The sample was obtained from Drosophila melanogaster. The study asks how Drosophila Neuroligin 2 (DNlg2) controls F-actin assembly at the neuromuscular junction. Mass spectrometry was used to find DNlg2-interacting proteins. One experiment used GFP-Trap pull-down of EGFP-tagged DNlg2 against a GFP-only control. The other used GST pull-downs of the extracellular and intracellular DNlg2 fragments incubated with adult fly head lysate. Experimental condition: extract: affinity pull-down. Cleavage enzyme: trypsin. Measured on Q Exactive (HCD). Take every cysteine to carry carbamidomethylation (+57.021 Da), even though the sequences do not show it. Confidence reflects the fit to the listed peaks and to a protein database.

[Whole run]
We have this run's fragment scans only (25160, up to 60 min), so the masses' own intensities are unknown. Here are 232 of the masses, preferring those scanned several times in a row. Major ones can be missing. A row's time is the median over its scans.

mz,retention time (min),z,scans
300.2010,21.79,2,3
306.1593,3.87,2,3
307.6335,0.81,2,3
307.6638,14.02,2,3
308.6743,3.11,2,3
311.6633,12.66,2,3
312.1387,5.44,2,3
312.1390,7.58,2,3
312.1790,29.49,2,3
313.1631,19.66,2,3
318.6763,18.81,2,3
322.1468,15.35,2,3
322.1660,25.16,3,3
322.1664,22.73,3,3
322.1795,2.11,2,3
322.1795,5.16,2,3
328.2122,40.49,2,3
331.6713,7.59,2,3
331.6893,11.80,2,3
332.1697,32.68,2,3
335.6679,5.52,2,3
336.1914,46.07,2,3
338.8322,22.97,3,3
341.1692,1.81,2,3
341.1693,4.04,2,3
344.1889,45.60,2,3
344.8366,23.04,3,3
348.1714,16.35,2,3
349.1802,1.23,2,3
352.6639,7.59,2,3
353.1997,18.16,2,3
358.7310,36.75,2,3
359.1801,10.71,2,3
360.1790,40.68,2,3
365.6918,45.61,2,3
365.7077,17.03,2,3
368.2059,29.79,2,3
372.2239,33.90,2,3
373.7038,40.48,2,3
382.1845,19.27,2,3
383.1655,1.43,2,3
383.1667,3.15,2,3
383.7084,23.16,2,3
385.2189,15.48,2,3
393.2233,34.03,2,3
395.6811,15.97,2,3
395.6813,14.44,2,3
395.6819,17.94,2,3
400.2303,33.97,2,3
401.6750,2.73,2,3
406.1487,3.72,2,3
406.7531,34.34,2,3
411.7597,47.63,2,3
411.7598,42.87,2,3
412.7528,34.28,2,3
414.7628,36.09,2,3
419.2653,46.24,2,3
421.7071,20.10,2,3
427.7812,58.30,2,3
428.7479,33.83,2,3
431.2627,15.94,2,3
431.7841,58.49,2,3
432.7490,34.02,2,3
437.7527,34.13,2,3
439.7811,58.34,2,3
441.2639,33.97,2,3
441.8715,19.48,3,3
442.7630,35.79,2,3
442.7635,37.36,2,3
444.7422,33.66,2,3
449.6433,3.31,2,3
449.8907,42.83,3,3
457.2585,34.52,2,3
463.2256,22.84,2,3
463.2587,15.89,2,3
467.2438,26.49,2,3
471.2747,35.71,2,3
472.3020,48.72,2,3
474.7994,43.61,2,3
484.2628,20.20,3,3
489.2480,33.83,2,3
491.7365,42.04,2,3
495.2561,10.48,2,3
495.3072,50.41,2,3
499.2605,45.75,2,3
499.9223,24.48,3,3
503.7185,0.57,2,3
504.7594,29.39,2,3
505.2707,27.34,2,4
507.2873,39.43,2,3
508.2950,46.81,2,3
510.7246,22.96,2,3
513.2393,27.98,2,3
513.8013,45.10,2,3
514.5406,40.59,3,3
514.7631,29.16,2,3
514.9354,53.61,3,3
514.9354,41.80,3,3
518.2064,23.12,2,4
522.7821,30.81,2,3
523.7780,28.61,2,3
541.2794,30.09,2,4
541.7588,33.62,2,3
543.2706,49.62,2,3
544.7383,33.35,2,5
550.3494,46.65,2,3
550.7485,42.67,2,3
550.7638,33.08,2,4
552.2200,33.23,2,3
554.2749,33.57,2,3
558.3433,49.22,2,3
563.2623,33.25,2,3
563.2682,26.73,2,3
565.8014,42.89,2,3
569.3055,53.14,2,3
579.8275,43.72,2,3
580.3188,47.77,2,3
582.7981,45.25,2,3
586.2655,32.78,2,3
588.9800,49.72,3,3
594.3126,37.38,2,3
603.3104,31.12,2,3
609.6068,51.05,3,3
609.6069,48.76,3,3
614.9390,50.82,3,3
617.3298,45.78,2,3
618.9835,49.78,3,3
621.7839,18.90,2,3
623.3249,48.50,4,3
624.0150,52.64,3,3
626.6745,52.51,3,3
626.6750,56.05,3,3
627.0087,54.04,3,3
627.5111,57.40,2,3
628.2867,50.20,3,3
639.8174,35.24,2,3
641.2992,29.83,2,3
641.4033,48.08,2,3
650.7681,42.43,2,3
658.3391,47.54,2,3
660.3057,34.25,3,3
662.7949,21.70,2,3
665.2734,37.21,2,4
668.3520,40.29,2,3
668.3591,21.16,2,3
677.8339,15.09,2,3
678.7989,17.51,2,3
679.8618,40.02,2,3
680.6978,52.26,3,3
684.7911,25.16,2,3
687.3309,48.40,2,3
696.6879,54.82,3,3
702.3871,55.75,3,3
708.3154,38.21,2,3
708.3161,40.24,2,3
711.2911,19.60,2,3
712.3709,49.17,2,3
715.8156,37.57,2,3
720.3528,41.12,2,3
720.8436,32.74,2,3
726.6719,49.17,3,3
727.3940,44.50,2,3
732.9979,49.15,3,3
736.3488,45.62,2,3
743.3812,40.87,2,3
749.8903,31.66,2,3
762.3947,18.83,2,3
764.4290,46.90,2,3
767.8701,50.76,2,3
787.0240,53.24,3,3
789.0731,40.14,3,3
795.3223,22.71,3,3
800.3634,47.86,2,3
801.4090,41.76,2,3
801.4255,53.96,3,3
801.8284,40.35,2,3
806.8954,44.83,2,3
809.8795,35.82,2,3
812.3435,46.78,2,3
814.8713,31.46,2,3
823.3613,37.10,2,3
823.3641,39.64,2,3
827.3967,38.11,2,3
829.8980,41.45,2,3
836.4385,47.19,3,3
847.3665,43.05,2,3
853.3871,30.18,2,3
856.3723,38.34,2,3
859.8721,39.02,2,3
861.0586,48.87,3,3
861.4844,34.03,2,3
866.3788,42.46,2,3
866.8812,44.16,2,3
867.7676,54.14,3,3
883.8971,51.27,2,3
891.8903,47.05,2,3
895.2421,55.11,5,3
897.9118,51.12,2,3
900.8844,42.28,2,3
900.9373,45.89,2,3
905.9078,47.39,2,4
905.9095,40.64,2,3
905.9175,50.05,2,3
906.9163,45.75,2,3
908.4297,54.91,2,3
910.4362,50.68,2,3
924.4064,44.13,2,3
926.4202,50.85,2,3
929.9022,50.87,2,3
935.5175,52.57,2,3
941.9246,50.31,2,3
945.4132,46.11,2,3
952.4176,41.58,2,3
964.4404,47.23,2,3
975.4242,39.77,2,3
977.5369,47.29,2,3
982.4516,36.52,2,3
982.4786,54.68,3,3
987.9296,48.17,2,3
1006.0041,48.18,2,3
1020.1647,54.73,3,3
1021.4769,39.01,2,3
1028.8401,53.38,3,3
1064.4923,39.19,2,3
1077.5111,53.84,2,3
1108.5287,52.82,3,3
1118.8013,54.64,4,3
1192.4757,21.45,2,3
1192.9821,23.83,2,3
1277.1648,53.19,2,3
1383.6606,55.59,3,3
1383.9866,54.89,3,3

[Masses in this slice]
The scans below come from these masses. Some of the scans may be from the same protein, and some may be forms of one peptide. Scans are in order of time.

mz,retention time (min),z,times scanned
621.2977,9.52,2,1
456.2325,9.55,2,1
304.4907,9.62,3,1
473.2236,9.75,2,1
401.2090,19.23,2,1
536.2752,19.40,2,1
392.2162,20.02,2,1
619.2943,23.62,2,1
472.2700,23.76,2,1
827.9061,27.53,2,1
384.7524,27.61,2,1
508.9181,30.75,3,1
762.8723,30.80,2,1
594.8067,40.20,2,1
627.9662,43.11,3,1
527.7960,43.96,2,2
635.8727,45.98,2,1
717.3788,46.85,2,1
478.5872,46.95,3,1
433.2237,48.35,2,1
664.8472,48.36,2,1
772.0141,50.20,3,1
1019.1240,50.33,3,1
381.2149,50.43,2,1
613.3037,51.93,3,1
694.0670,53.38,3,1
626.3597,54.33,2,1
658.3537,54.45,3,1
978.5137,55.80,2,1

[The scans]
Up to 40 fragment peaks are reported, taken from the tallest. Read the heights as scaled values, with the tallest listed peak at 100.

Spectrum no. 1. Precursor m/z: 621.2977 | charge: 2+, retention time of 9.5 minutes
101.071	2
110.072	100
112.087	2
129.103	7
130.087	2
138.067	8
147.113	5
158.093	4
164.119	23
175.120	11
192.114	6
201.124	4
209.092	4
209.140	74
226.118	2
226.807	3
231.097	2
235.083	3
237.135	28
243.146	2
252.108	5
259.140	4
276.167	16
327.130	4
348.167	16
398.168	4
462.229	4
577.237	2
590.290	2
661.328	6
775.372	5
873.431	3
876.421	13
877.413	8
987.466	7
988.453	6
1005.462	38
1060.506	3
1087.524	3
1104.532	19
ID: HVETNAQGETR
P(correct): 0.99
Also possible: nothing close
From: Gelsolin (Gel, Q07171)
Interpreted peaks: imm Q (101.071); imm H (110.072); imm R-NH3 (112.087); y1-NH3 (158.093); y1 (175.120); a2 (209.140); ET internal (231.097); b2 (237.135); y2-NH3 (259.140); y2 (276.167); b3-H2O (348.167); y4 (462.229); y5 (590.290); y6 (661.328); y7 (775.372); y8 (876.421); y9 (1005.462); y10 (1104.532)

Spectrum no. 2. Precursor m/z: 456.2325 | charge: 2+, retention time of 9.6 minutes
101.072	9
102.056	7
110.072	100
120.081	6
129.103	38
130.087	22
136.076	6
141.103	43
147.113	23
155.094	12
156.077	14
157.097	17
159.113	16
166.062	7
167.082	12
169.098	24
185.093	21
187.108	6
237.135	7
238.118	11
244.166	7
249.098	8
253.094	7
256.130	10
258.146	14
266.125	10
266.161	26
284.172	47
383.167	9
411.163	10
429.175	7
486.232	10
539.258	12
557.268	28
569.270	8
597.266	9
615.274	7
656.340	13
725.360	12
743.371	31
ID: APSVASDHK
P(correct): 0.99
Also possible: nothing close
From: Flightin (fln, P35554)
Interpreted peaks: imm H (110.072); y1-H2O (129.103); y1-NH3 (130.087); a2 (141.103); y1 (147.113); PS-CO internal (157.097); SV-CO internal (159.113); PS-H2O internal (167.082); b2 (169.098); PS internal (185.093); SV internal (187.108); b3-H2O (238.118); DH internal (253.094); b3 (256.130); SVA internal (258.146); y2-H2O (266.161); y2 (284.172); ASDH internal (411.163); y4 (486.232); y5-H2O (539.258); y5 (557.268); y6 (656.340); y7-H2O (725.360); y7 (743.371)

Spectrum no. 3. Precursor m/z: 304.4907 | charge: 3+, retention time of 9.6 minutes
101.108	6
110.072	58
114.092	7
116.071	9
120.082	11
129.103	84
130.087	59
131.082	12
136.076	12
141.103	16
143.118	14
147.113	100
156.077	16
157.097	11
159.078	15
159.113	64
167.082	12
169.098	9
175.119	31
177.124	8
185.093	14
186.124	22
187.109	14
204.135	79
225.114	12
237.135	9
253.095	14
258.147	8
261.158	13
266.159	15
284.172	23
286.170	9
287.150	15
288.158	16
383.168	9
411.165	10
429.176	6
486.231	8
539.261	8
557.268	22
Same neutral mass as scan 2, in a different charge state and at about the same time. Shared peaks include scan 2's b2, y1, y2, y4 and y5.
ID: APSVASDHK
P(correct): 0.99
Also possible: nothing close
From: Flightin (fln, P35554)
Interpreted peaks: imm K (101.108); imm H (110.072); y1-H2O (129.103); y1-NH3 (130.087); a2 (141.103); y1 (147.113); b2 (169.098); SVA internal (258.147); y2 (284.172); ASDH internal (411.165); y4 (486.231); y5-H2O (539.261); y5 (557.268)

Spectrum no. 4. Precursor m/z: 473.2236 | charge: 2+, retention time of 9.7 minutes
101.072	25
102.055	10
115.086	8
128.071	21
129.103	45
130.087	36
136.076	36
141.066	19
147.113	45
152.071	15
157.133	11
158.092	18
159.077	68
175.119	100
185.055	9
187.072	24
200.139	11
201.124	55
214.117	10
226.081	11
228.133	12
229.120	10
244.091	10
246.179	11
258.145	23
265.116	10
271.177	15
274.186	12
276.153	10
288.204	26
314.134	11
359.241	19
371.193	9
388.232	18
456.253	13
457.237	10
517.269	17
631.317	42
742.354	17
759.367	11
ID: DAQNENVR
P(correct): 0.99
Also possible: nothing close
From: 26S proteasome non-ATPase regulatory subunit 1 (Rpn2, Q9V3P6)
Interpreted peaks: imm Q (101.072); imm E (102.055); y1-NH3 (158.092); a2 (159.077); y1 (175.119); b2 (187.072); y2 (274.186); y3 (388.232); y4 (517.269); y5 (631.317); y6-NH3 (742.354); y6 (759.367)

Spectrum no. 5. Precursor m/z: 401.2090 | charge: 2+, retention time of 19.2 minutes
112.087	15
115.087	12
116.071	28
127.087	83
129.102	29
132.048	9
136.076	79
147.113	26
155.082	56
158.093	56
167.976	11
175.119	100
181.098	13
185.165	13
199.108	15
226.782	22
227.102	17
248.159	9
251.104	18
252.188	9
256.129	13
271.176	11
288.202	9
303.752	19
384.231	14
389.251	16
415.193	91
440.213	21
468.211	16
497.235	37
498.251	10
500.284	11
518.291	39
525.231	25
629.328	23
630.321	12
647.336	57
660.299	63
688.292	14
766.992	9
ID: GPEETLR
P(correct): 0.99
Also possible: nothing close
From: Bifunctional phosphoribosylaminoimidazole carboxylase/phosphoribosylaminoimidazole succinocarboxamide synthetase (Paics, Q9I7S8)
Interpreted peaks: imm R-NH3 (112.087); a2 (127.087); b2 (155.082); y1-NH3 (158.093); y1 (175.119); PE-CO internal (199.108); PE internal (227.102); a3 (256.129); y2-NH3 (271.176); y2 (288.202); y3 (389.251); y4-H2O (500.284); y4 (518.291); y5-H2O (629.328); y5 (647.336)

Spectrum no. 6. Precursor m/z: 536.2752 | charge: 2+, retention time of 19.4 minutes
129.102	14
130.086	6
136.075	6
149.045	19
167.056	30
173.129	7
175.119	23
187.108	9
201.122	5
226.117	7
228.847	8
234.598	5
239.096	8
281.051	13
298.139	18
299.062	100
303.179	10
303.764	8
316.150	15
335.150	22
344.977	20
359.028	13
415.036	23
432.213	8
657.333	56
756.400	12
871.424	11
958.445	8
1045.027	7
ID: LSDVPQEQR
P(correct): 0.99
Also possible: nothing close
From: Innexin inx1 (ogre, P27716)
Interpreted peaks: a2 (173.129); y1 (175.119); b2 (201.122); b3-H2O (298.139); y2 (303.179); b3 (316.150); y3 (432.213); y5 (657.333); y6 (756.400); y7 (871.424); y8 (958.445)

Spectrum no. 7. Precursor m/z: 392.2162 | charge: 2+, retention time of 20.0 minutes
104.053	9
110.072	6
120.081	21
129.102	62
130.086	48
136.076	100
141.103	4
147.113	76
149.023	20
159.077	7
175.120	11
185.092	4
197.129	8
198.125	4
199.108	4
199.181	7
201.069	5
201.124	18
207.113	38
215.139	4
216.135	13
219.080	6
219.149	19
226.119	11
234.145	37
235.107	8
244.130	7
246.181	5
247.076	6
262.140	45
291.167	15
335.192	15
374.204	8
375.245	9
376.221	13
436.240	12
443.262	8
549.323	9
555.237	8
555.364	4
ID: AYLTTSK
P(correct): 0.99
Also possible: nothing close
From: Prominin, isoform D (prom, B7YZQ3)
Interpreted peaks: y1-H2O (129.102); y1-NH3 (130.086); imm Y (136.076); y1 (147.113); LT-H2O internal (197.129); a2 (207.113); LT internal (215.139); y2-H2O (216.135); y2 (234.145); b2 (235.107); y3 (335.192); y4 (436.240); y5 (549.323)

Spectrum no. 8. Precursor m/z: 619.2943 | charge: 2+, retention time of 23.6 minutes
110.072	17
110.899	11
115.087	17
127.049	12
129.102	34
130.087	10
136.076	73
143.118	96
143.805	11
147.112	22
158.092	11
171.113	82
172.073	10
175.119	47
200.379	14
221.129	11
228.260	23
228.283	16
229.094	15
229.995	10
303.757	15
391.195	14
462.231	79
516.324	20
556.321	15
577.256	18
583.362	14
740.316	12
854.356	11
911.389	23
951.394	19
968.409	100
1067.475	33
ID: VAVGGNYDASER
P(correct): 0.99
Also possible: nothing close
From: Aldehyde dehydrogenase type III, isoform Q (Aldh-III, A0A0C4DHC8)
Interpreted peaks: imm Y (136.076); a2 (143.118); y1-NH3 (158.092); b2 (171.113); GN internal (172.073); y1 (175.119); GGN internal (229.094); y3 (391.195); y4 (462.231); y5 (577.256); y6 (740.316); y7 (854.356); y8 (911.389); y9-NH3 (951.394); y9 (968.409); y10 (1067.475)

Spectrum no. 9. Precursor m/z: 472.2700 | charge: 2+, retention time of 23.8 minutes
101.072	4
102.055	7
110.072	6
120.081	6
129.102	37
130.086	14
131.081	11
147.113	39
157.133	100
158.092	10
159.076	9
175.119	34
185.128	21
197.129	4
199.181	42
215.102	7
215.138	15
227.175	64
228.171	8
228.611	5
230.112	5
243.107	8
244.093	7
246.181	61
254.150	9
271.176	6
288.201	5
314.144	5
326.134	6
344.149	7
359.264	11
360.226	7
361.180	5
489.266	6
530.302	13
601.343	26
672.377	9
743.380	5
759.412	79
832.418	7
ID: AISAANQIR
P(correct): 0.99
Also possible: nothing close
From: Gelsolin (Gel, Q07171)
Interpreted peaks: imm Q (101.072); SA-CO internal (131.081); a2 (157.133); y1-NH3 (158.092); SA internal (159.076); y1 (175.119); b2 (185.128); SAA internal (230.112); NQ internal (243.107); b3-H2O (254.150); y2-NH3 (271.176); y2 (288.201); ANQ internal (314.144); y4 (530.302); y5 (601.343); y6 (672.377); y7 (759.412)

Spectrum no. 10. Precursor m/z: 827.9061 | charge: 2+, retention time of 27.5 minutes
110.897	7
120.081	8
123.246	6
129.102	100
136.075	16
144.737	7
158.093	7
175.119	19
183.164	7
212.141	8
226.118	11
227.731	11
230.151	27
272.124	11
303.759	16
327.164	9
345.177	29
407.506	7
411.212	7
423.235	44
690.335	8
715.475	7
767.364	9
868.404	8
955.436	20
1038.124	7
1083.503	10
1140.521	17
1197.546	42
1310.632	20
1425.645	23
ID: TKDLGGQSTTQDFTR
P(correct): 0.99
Also possible: nothing close
From: Isocitric dehydrogenase subunit beta (Idh3b, Q9VD58)
Interpreted peaks: imm F (120.081); y1-NH3 (158.093); y1 (175.119); b2-H2O (212.141); b2 (230.151); b3-H2O (327.164); b3 (345.177); y3 (423.235); b13++ (690.335); y6 (767.364); y7 (868.404); y8 (955.436); y9 (1083.503); y10 (1140.521); y11 (1197.546); y12 (1310.632); y13 (1425.645)

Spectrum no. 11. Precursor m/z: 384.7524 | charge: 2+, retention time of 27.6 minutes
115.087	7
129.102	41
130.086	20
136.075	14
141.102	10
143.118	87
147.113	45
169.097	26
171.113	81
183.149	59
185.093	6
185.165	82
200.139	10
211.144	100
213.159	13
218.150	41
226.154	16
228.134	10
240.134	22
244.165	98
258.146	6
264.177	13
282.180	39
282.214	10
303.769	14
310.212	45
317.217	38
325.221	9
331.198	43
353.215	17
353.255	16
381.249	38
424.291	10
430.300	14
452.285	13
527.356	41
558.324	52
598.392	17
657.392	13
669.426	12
ID: VAAPLVAK
P(correct): 0.99
Also possible: nothing close
From: Cuticular protein 64Aa (Cpr64Aa, Q9VZG2)
Interpreted peaks: y1-H2O (129.102); y1-NH3 (130.086); a2 (143.118); y1 (147.113); b2 (171.113); y2-H2O (200.139); y2 (218.150); AAP internal (240.134); y5++ (264.177); APL internal (282.180); PLV internal (310.212); y3 (317.217); AAPL internal (353.215); APLV internal (381.249); a5 (424.291); y4 (430.300); b5 (452.285); y5 (527.356); y6 (598.392); y7 (669.426)

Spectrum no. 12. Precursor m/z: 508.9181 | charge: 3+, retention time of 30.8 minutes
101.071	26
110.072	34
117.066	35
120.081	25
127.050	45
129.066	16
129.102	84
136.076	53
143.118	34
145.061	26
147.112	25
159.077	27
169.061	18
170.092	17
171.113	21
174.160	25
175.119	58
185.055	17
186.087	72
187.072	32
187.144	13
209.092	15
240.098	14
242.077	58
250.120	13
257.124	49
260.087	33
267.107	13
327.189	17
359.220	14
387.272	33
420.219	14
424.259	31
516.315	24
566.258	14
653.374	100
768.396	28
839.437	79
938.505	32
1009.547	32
ID: GSDAGQAVADHELVR
P(correct): 0.99
Also possible: nothing close
From: 10-formyltetrahydrofolate dehydrogenase (Dmel\CG8665, Q9VIC9)
Interpreted peaks: imm Q (101.071); imm H (110.072); a2 (117.066); b2-H2O (127.050); AG internal (129.066); AV-CO internal (143.118); b2 (145.061); DA-CO internal (159.077); AV internal (171.113); y1 (175.119); GQ internal (186.087); DA internal (187.072); b3-H2O (242.077); AGQ internal (257.124); b3 (260.087); HE internal (267.107); y5++ (327.189); y3 (387.272); y7++ (420.219); y4 (516.315); y5 (653.374); y6 (768.396); y7 (839.437); y8 (938.505); y9 (1009.547)

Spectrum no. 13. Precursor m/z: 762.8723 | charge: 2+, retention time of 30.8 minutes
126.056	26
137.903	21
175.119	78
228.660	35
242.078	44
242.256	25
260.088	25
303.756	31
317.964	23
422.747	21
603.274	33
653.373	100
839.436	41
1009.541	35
Same neutral mass as scan 12, at another charge and at about the same time. Recurring here: scan 12's b3, y1, y5, y7 and y9.
ID: GSDAGQAVADHELVR
P(correct): 0.90
Also possible: nothing close
From: 10-formyltetrahydrofolate dehydrogenase (Dmel\CG8665, Q9VIC9)
Interpreted peaks: y1 (175.119); b3-H2O (242.078); b3 (260.088); y5 (653.373); y7 (839.436); y9 (1009.541)

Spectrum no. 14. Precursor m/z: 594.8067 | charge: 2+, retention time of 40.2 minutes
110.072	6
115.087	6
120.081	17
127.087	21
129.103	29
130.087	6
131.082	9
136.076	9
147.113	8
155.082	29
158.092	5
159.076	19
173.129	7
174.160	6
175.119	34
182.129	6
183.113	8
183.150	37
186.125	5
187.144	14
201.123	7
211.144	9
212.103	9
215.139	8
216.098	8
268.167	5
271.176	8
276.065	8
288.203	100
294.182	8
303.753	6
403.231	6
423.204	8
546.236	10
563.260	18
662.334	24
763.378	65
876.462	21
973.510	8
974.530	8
ID: TGGPLTVCDIR
P(correct): 0.99
Also possible: nothing close
From: long-chain-fatty-acid--CoA ligase (Acsl, A0A0B4KFE4)
Interpreted peaks: GP-CO internal (127.087); a2 (131.082); GP internal (155.082); y1-NH3 (158.092); b2 (159.076); TV-CO internal (173.129); y1 (175.119); TV-H2O internal (183.113); PL-CO internal (183.150); LT-CO internal (187.144); TV internal (201.123); PL internal (211.144); GGP internal (212.103); LT internal (215.139); b3 (216.098); GPL internal (268.167); y2-NH3 (271.176); CD internal (276.065); y2 (288.203); y3 (403.231); y4-NH3 (546.236); y4 (563.260); y5 (662.334); y6 (763.378); y7 (876.462); y8 (973.510)

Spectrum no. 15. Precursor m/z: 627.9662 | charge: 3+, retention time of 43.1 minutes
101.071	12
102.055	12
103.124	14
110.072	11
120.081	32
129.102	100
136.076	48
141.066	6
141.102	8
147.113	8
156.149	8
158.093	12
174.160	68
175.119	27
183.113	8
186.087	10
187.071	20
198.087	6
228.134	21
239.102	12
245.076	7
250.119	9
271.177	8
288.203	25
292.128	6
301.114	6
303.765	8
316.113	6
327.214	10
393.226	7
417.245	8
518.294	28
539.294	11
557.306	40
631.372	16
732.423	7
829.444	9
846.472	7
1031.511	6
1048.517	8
ID: INADEYQSDNTLTELR
P(correct): 0.99
Also possible: nothing close
From: Acireductone dioxygenase (Adi1, Q6AWN0)
Interpreted peaks: imm Q (101.071); imm E (102.055); imm Y (136.076); y1-NH3 (158.093); y1 (175.119); b2 (228.134); a3 (271.177); y2 (288.203); NAD internal (301.114); ADE internal (316.113); y3 (417.245); y4 (518.294); y5 (631.372); y6 (732.423); y7-NH3 (829.444); y7 (846.472); y9-NH3 (1031.511); y9 (1048.517)

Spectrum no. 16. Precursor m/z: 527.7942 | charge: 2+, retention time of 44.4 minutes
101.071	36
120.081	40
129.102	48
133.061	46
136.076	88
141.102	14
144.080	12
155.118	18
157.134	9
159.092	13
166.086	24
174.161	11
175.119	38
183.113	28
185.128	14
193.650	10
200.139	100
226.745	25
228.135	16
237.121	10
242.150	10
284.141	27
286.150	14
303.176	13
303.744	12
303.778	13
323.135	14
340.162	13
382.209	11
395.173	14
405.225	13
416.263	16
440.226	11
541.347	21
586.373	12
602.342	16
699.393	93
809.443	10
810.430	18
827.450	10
ID: NIQPWLQR
P(correct): 0.99
Also possible: nothing close
From: Succinate dehydrogenase [ubiquinone] iron-sulfur subunit, mitochondrial (SdhB, P21914)
Interpreted peaks: imm Q (101.071); imm W (159.092); y1 (175.119); a2 (200.139); b2 (228.135); y2-NH3 (286.150); y2 (303.176); y3 (416.263); y4 (602.342); y5 (699.393); y6-NH3 (810.430); y6 (827.450)

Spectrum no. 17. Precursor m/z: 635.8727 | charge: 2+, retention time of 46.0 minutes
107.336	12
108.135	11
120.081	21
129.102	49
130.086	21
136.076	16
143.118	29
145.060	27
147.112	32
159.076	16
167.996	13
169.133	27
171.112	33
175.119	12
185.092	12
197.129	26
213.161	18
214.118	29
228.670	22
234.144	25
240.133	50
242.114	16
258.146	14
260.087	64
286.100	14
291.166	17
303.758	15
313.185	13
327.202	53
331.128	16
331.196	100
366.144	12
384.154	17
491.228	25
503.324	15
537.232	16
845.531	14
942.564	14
ID: GLSAPVGSVLVGSK
P(correct): 0.99
Also possible: nothing close
From: LD34157p (Dmel\CG10184, Q9VCK6)
Interpreted peaks: y1-H2O (129.102); y1-NH3 (130.086); a2 (143.118); y1 (147.112); b2 (171.112); y2 (234.144); b3-H2O (240.133); b3 (258.146); y3 (291.166); y5 (503.324); y10 (942.564)

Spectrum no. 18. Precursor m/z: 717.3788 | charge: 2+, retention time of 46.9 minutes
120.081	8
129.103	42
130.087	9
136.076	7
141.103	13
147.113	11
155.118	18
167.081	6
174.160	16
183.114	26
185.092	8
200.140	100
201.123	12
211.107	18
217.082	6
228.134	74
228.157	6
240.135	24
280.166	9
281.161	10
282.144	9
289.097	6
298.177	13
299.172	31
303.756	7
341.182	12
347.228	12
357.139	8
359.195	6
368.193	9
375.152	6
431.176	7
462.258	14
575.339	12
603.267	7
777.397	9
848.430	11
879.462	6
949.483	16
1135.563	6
ID: NLASVTASDLDTVK
P(correct): 0.99
Also possible: nothing close
From: Bifunctional phosphoribosylaminoimidazole carboxylase/phosphoribosylaminoimidazole succinocarboxamide synthetase (Paics, Q9I7S8)
Interpreted peaks: y1-H2O (129.103); y1-NH3 (130.087); y1 (147.113); VT-H2O internal (183.114); a2 (200.140); VT internal (201.123); b2-NH3 (211.107); DT internal (217.082); b2 (228.134); b3-H2O (281.161); b3-NH3 (282.144); b3 (299.172); y3 (347.228); b4-H2O (368.193); TASD internal (375.152); SDLD internal (431.176); y4 (462.258); y5 (575.339); y7 (777.397); y8 (848.430); y9 (949.483); y11 (1135.563)

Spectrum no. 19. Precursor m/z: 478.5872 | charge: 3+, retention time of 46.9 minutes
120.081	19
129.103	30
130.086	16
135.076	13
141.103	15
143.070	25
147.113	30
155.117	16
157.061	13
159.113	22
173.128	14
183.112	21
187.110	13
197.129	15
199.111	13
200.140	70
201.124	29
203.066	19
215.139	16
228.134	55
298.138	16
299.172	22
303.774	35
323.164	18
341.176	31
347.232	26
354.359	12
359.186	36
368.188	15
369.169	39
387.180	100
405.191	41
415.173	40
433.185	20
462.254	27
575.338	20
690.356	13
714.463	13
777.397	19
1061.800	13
Same neutral mass as scan 18, at another charge and at about the same time. Shared peaks include scan 18's b2, b3, y1, y3, y4, y5 and y7.
ID: NLASVTASDLDTVK
P(correct): 0.99
Also possible: nothing close
From: Bifunctional phosphoribosylaminoimidazole carboxylase/phosphoribosylaminoimidazole succinocarboxamide synthetase (Paics, Q9I7S8)
Interpreted peaks: y1-H2O (129.103); y1-NH3 (130.086); y1 (147.113); a2 (200.140); b2 (228.134); b3 (299.172); y3 (347.232); b4-H2O (368.188); y4 (462.254); y5 (575.338); y6 (690.356); y7 (777.397)

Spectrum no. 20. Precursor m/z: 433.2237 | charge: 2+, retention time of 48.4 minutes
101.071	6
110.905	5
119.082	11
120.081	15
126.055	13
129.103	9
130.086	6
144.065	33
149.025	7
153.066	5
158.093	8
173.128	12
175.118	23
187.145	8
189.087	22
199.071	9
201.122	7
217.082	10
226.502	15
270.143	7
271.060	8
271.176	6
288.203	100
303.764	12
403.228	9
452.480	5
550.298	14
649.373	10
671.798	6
ID: DTVFDLR
P(correct): 0.99
Also possible: nothing close
From: Galactose mutarotase (CG32444-RA, B5RJN5)
Interpreted peaks: imm F (120.081); y1-NH3 (158.093); TV-CO internal (173.128); y1 (175.118); a2 (189.087); b2-H2O (199.071); TV internal (201.122); b2 (217.082); y2-NH3 (271.176); y2 (288.203); y3 (403.228); y4 (550.298)

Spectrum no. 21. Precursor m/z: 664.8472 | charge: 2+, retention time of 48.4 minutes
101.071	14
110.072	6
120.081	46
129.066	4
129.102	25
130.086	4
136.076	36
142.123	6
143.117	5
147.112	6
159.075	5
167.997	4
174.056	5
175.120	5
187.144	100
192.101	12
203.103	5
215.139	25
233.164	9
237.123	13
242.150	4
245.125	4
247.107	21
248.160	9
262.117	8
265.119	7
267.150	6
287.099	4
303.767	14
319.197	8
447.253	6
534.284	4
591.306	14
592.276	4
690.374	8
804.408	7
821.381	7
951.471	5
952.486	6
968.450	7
ID: YTIFNVGSGAATK
P(correct): 0.99
Also possible: nothing close
From: Translocon-associated protein subunit beta (SsRbeta, Q9VUZ0)
Interpreted peaks: imm F (120.081); y1-H2O (129.102); y1-NH3 (130.086); imm Y (136.076); y1 (147.112); a2 (237.123); b2-H2O (247.107); y2 (248.160); b2 (265.119); y3 (319.197); y5 (447.253); y6 (534.284); y7 (591.306); y8 (690.374); y9 (804.408); y10 (951.471)

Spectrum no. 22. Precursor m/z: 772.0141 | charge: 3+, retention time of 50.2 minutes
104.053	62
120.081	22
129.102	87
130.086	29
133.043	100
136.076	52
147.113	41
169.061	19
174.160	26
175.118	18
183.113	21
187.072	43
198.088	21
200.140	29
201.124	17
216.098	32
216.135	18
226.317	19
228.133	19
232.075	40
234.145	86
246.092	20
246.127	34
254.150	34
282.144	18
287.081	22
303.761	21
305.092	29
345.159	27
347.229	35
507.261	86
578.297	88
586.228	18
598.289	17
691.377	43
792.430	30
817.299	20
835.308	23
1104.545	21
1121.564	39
ID: EGICGSCAMNIGGTNTLACISK
P(correct): 0.90
Also possible: nothing close
From: Succinate dehydrogenase [ubiquinone] iron-sulfur subunit, mitochondrial (SdhB, P21914)
Interpreted peaks: imm M (104.053); y1-H2O (129.102); y1-NH3 (130.086); imm C(cam) (133.043); y1 (147.113); b2-H2O (169.061); IS-H2O internal (183.113); b2 (187.072); TN-H2O internal (198.088); NI-CO internal (200.140); IS internal (201.124); TN internal (216.098); y2-H2O (216.135); NI internal (228.133); CA internal (232.075); y2 (234.145); MN internal (246.092); b3-H2O (282.144); CGS-H2O internal (287.081); CGS internal (305.092); LAC internal (345.159); y3 (347.229); y4 (507.261); y5 (578.297); b6-H2O (586.228); y6 (691.377); y7 (792.430); b8-H2O (817.299); b8 (835.308); y11-NH3 (1104.545); y11 (1121.564)

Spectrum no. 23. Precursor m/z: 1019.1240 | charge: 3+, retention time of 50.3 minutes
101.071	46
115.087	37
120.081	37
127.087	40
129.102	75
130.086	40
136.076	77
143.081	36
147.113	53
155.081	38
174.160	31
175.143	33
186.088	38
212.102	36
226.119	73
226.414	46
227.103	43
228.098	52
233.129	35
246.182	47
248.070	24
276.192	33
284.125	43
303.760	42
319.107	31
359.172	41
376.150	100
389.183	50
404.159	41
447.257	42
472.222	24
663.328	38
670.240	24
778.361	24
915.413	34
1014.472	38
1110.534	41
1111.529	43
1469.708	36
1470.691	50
ID: VAGPEPYDPNPQYTFSYDVHDGSTGDVK
P(correct): 0.60
Also possible: another sequence or form, probability 0.40
From: Cuticular protein 64Aa (Cpr64Aa, Q9VZG2), if the peptide is right
Interpreted peaks: imm Q (101.071); imm F (120.081); y1-H2O (129.102); y1-NH3 (130.086); imm Y (136.076); y1 (147.113); AGP internal (226.119); y2 (246.182); GPE internal (284.125); PYD internal (376.150); PQY internal (389.183); y7 (663.328); y8 (778.361); y9 (915.413); y10 (1014.472)

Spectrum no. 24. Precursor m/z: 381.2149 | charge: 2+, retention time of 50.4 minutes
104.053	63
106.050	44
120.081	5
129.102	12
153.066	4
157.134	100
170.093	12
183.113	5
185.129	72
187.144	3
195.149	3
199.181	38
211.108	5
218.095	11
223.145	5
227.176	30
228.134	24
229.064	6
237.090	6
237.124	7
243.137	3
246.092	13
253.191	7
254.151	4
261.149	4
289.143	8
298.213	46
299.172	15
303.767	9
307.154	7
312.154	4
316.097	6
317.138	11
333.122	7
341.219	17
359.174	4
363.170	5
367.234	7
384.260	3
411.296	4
ID: AIILNMS
P(correct): 0.90
Also possible: nothing close
From: Isocitric dehydrogenase subunit beta (Idh3b, Q9VD58)
Interpreted peaks: imm M (104.053); y1 (106.050); a2 (157.134); b2 (185.129); II-CO internal (199.181); NM-CO internal (218.095); II internal (227.176); LN internal (228.134); y2 (237.090); NM internal (246.092); b3 (298.213); y3-H2O (333.122); ILN internal (341.219); LNM internal (359.174); b4 (411.296)

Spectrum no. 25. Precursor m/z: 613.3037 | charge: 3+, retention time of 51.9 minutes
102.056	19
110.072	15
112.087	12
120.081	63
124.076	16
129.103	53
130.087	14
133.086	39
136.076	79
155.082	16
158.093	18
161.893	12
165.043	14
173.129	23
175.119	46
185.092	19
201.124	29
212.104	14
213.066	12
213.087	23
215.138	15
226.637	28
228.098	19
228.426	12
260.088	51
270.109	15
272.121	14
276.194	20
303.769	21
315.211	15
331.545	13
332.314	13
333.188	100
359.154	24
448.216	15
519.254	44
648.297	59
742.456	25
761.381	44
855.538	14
ID: SGDVVQGAYSLIEADGTR
P(correct): 0.90
Also possible: nothing close
From: Cuticular protein 64Aa (Cpr64Aa, Q9VZG2)
Interpreted peaks: imm E (102.056); imm R-NH3 (112.087); imm Y (136.076); y1-NH3 (158.093); SL-CO internal (173.129); y1 (175.119); SL internal (201.124); b3 (260.088); y3 (333.188); b4 (359.154); y4 (448.216); y5 (519.254); y6 (648.297); y7 (761.381)

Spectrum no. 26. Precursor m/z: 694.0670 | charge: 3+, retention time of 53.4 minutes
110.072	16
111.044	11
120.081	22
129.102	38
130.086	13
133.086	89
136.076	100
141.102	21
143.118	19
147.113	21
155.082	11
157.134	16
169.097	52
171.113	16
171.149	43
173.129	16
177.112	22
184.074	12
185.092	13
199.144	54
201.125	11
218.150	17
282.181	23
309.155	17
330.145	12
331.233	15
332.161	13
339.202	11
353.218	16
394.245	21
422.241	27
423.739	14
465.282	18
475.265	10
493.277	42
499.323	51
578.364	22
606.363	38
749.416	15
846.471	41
ID: VVVPGPGLALPAYPSYPALAK
P(correct): 0.90
Also possible: nothing close
From: Cuticular protein 64Aa (Cpr64Aa, Q9VZG2)
Interpreted peaks: y1-H2O (129.102); y1-NH3 (130.086); imm Y (136.076); PA-CO internal (141.102); GL-CO internal (143.118); y1 (147.113); PG internal (155.082); PA internal (169.097); GL internal (171.113); a2 (171.149); PS internal (185.092); b2 (199.144); y2-NH3 (201.125); y2 (218.150); ALP internal (282.181); PGPG internal (309.155); y3 (331.233); PAY internal (332.161); PGLA internal (339.202); VVPG internal (353.218); PGPGL internal (422.241); y8++ (423.739); PGPGLA internal (493.277); y5 (499.323); a7 (578.364); b7 (606.363); y7 (749.416); y8 (846.471)

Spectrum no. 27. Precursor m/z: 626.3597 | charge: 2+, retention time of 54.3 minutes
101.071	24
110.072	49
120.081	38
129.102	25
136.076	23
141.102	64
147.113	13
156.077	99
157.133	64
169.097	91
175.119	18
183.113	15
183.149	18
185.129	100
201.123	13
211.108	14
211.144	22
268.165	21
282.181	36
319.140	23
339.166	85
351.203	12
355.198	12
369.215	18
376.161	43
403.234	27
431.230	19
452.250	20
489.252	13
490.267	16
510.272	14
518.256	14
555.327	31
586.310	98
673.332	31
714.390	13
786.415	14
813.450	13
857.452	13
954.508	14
ID: LALPALSPLGYH
P(correct): 0.99
Also possible: nothing close
From: Cuticular protein 64Aa (Cpr64Aa, Q9VZG2)
Interpreted peaks: imm H (110.072); imm Y (136.076); PA-CO internal (141.102); y1 (156.077); a2 (157.133); PA internal (169.097); LS-H2O internal (183.113); LP-CO internal (183.149); b2 (185.129); LS internal (201.123); LP internal (211.144); PLG internal (268.165); ALP internal (282.181); y2 (319.140); SPLG internal (355.198); PALS internal (369.215); y3 (376.161); PLGY internal (431.230); y6 (673.332); y7 (786.415); y8 (857.452); y9 (954.508)

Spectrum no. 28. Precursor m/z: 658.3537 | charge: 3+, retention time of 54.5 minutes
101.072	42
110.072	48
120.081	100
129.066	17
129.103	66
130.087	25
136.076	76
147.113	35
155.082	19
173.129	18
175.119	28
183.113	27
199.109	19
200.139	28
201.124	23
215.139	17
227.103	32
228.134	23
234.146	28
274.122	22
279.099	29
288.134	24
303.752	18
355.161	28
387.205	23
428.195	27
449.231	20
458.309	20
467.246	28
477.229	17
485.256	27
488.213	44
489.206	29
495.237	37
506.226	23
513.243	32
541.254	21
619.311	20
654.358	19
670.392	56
ID: QVYDLPEQPGLCLLLSK
P(correct): 0.90
Also possible: nothing close
From: Bifunctional phosphoribosylaminoimidazole carboxylase/phosphoribosylaminoimidazole succinocarboxamide synthetase (Paics, Q9I7S8)
Interpreted peaks: a1 (101.072); y1-H2O (129.103); y1-NH3 (130.087); imm Y (136.076); y1 (147.113); a2 (200.139); b2 (228.134); y2 (234.146); PEQ internal (355.161); LCL internal (387.205); PGLC internal (428.195); b4-H2O (488.213); b4 (506.226); b5 (619.311)

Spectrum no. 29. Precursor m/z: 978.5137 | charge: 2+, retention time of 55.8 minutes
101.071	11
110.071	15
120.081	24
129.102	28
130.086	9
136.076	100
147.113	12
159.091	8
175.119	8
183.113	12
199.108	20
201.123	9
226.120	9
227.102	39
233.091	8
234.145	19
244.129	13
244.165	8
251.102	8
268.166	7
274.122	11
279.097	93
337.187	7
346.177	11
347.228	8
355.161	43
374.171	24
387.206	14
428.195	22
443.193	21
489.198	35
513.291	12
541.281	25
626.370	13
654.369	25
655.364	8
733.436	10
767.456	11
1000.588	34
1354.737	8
Relative to scan 28, the neutral mass is about 17.03 Da lighter. The peaks in common include that scan's y1 and y2. Moved by the same mass: that scan's b4 to 489.198.
ID: [-17.0265]-QVYDLPEQPGLCLLLSK
P(correct): 0.99
Also possible: nothing close
From: Bifunctional phosphoribosylaminoimidazole carboxylase/phosphoribosylaminoimidazole succinocarboxamide synthetase (Paics, Q9I7S8)
Interpreted peaks: imm Q (101.071); y1-H2O (129.102); y1-NH3 (130.086); imm Y (136.076); y1 (147.113); a2 (183.113); y2 (234.145); PGL internal (268.166); a3 (346.177); y3 (347.228); PEQ internal (355.161); b3 (374.171); LCL internal (387.206); PGLC internal (428.195); b4 (489.198); PGLCL internal (541.281); PGLCLL internal (654.369); y6 (733.436); y9 (1000.588); y12 (1354.737)

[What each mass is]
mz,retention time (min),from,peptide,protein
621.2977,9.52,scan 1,HVETNAQGETR,Gel
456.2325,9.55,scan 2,APSVASDHK,fln
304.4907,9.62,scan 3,APSVASDHK,fln
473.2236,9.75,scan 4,DAQNENVR,Rpn2
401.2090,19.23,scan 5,GPEETLR,Paics
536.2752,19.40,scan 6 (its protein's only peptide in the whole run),LSDVPQEQR,ogre (rests on one peptide)
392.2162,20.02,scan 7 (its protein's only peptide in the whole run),AYLTTSK,prom (rests on one peptide)
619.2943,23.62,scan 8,VAVGGNYDASER,Aldh-III
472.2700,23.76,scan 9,AISAANQIR,Gel
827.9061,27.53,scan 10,TKDLGGQSTTQDFTR,Idh3b
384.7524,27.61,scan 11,VAAPLVAK,Cpr64Aa
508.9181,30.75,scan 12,GSDAGQAVADHELVR,10-formyltetrahydrofolate dehydrogenase (Q9VIC9)
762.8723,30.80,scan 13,GSDAGQAVADHELVR,10-formyltetrahydrofolate dehydrogenase (Q9VIC9)
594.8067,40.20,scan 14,TGGPLTVCDIR,Acsl
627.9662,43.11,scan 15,INADEYQSDNTLTELR,Adi1
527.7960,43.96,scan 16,NIQPWLQR,SdhB
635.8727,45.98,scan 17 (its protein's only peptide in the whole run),GLSAPVGSVLVGSK,LD34157p (Q9VCK6) (rests on one peptide)
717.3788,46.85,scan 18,NLASVTASDLDTVK,Paics
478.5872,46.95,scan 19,NLASVTASDLDTVK,Paics
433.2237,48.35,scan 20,DTVFDLR,Galactose mutarotase (B5RJN5)
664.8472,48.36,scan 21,YTIFNVGSGAATK,SsRbeta
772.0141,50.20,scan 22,EGICGSCAMNIGGTNTLACISK,SdhB
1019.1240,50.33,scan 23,VAGPEPYDPNPQYTFSYDVHDGSTGDVK (uncertain),"Cpr64Aa, if the peptide is right"
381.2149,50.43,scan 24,AIILNMS,Idh3b
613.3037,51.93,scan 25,SGDVVQGAYSLIEADGTR,Cpr64Aa
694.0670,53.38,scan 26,VVVPGPGLALPAYPSYPALAK,Cpr64Aa
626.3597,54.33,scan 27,LALPALSPLGYH,Cpr64Aa
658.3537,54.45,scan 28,QVYDLPEQPGLCLLLSK,Paics
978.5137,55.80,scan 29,[-17.0265]-QVYDLPEQPGLCLLLSK,Paics

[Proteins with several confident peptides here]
- Scans 1 and 9: 2 peptides of Gelsolin (Gel, Q07171). These scans cover residues 183-193 and 245-253 of its 798 residues.
- Scans 5, 18, 19, 28 and 29: 3 peptides of Bifunctional phosphoribosylaminoimidazole carboxylase/phosphoribosylaminoimidazole succinocarboxamide synthetase (Paics, Q9I7S8). These scans cover residues 25-41, 237-250 and 308-314 of its 429 residues.
- Scans 10 and 24: 2 peptides of Isocitric dehydrogenase subunit beta (Idh3b, Q9VD58). These scans cover residues 349-370 of its 370 residues.
- Scans 11, 25, 26 and 27: 4 peptides of Cuticular protein 64Aa (Cpr64Aa, Q9VZG2). These scans cover residues 19-47, 82-99 and 181-192 of its 192 residues. Scan 23 may belong here too.
- Scans 16 and 22: 2 peptides of Succinate dehydrogenase [ubiquinone] iron-sulfur subunit, mitochondrial (SdhB, P21914). These scans cover residues 102-123 and 159-166 of its 297 residues.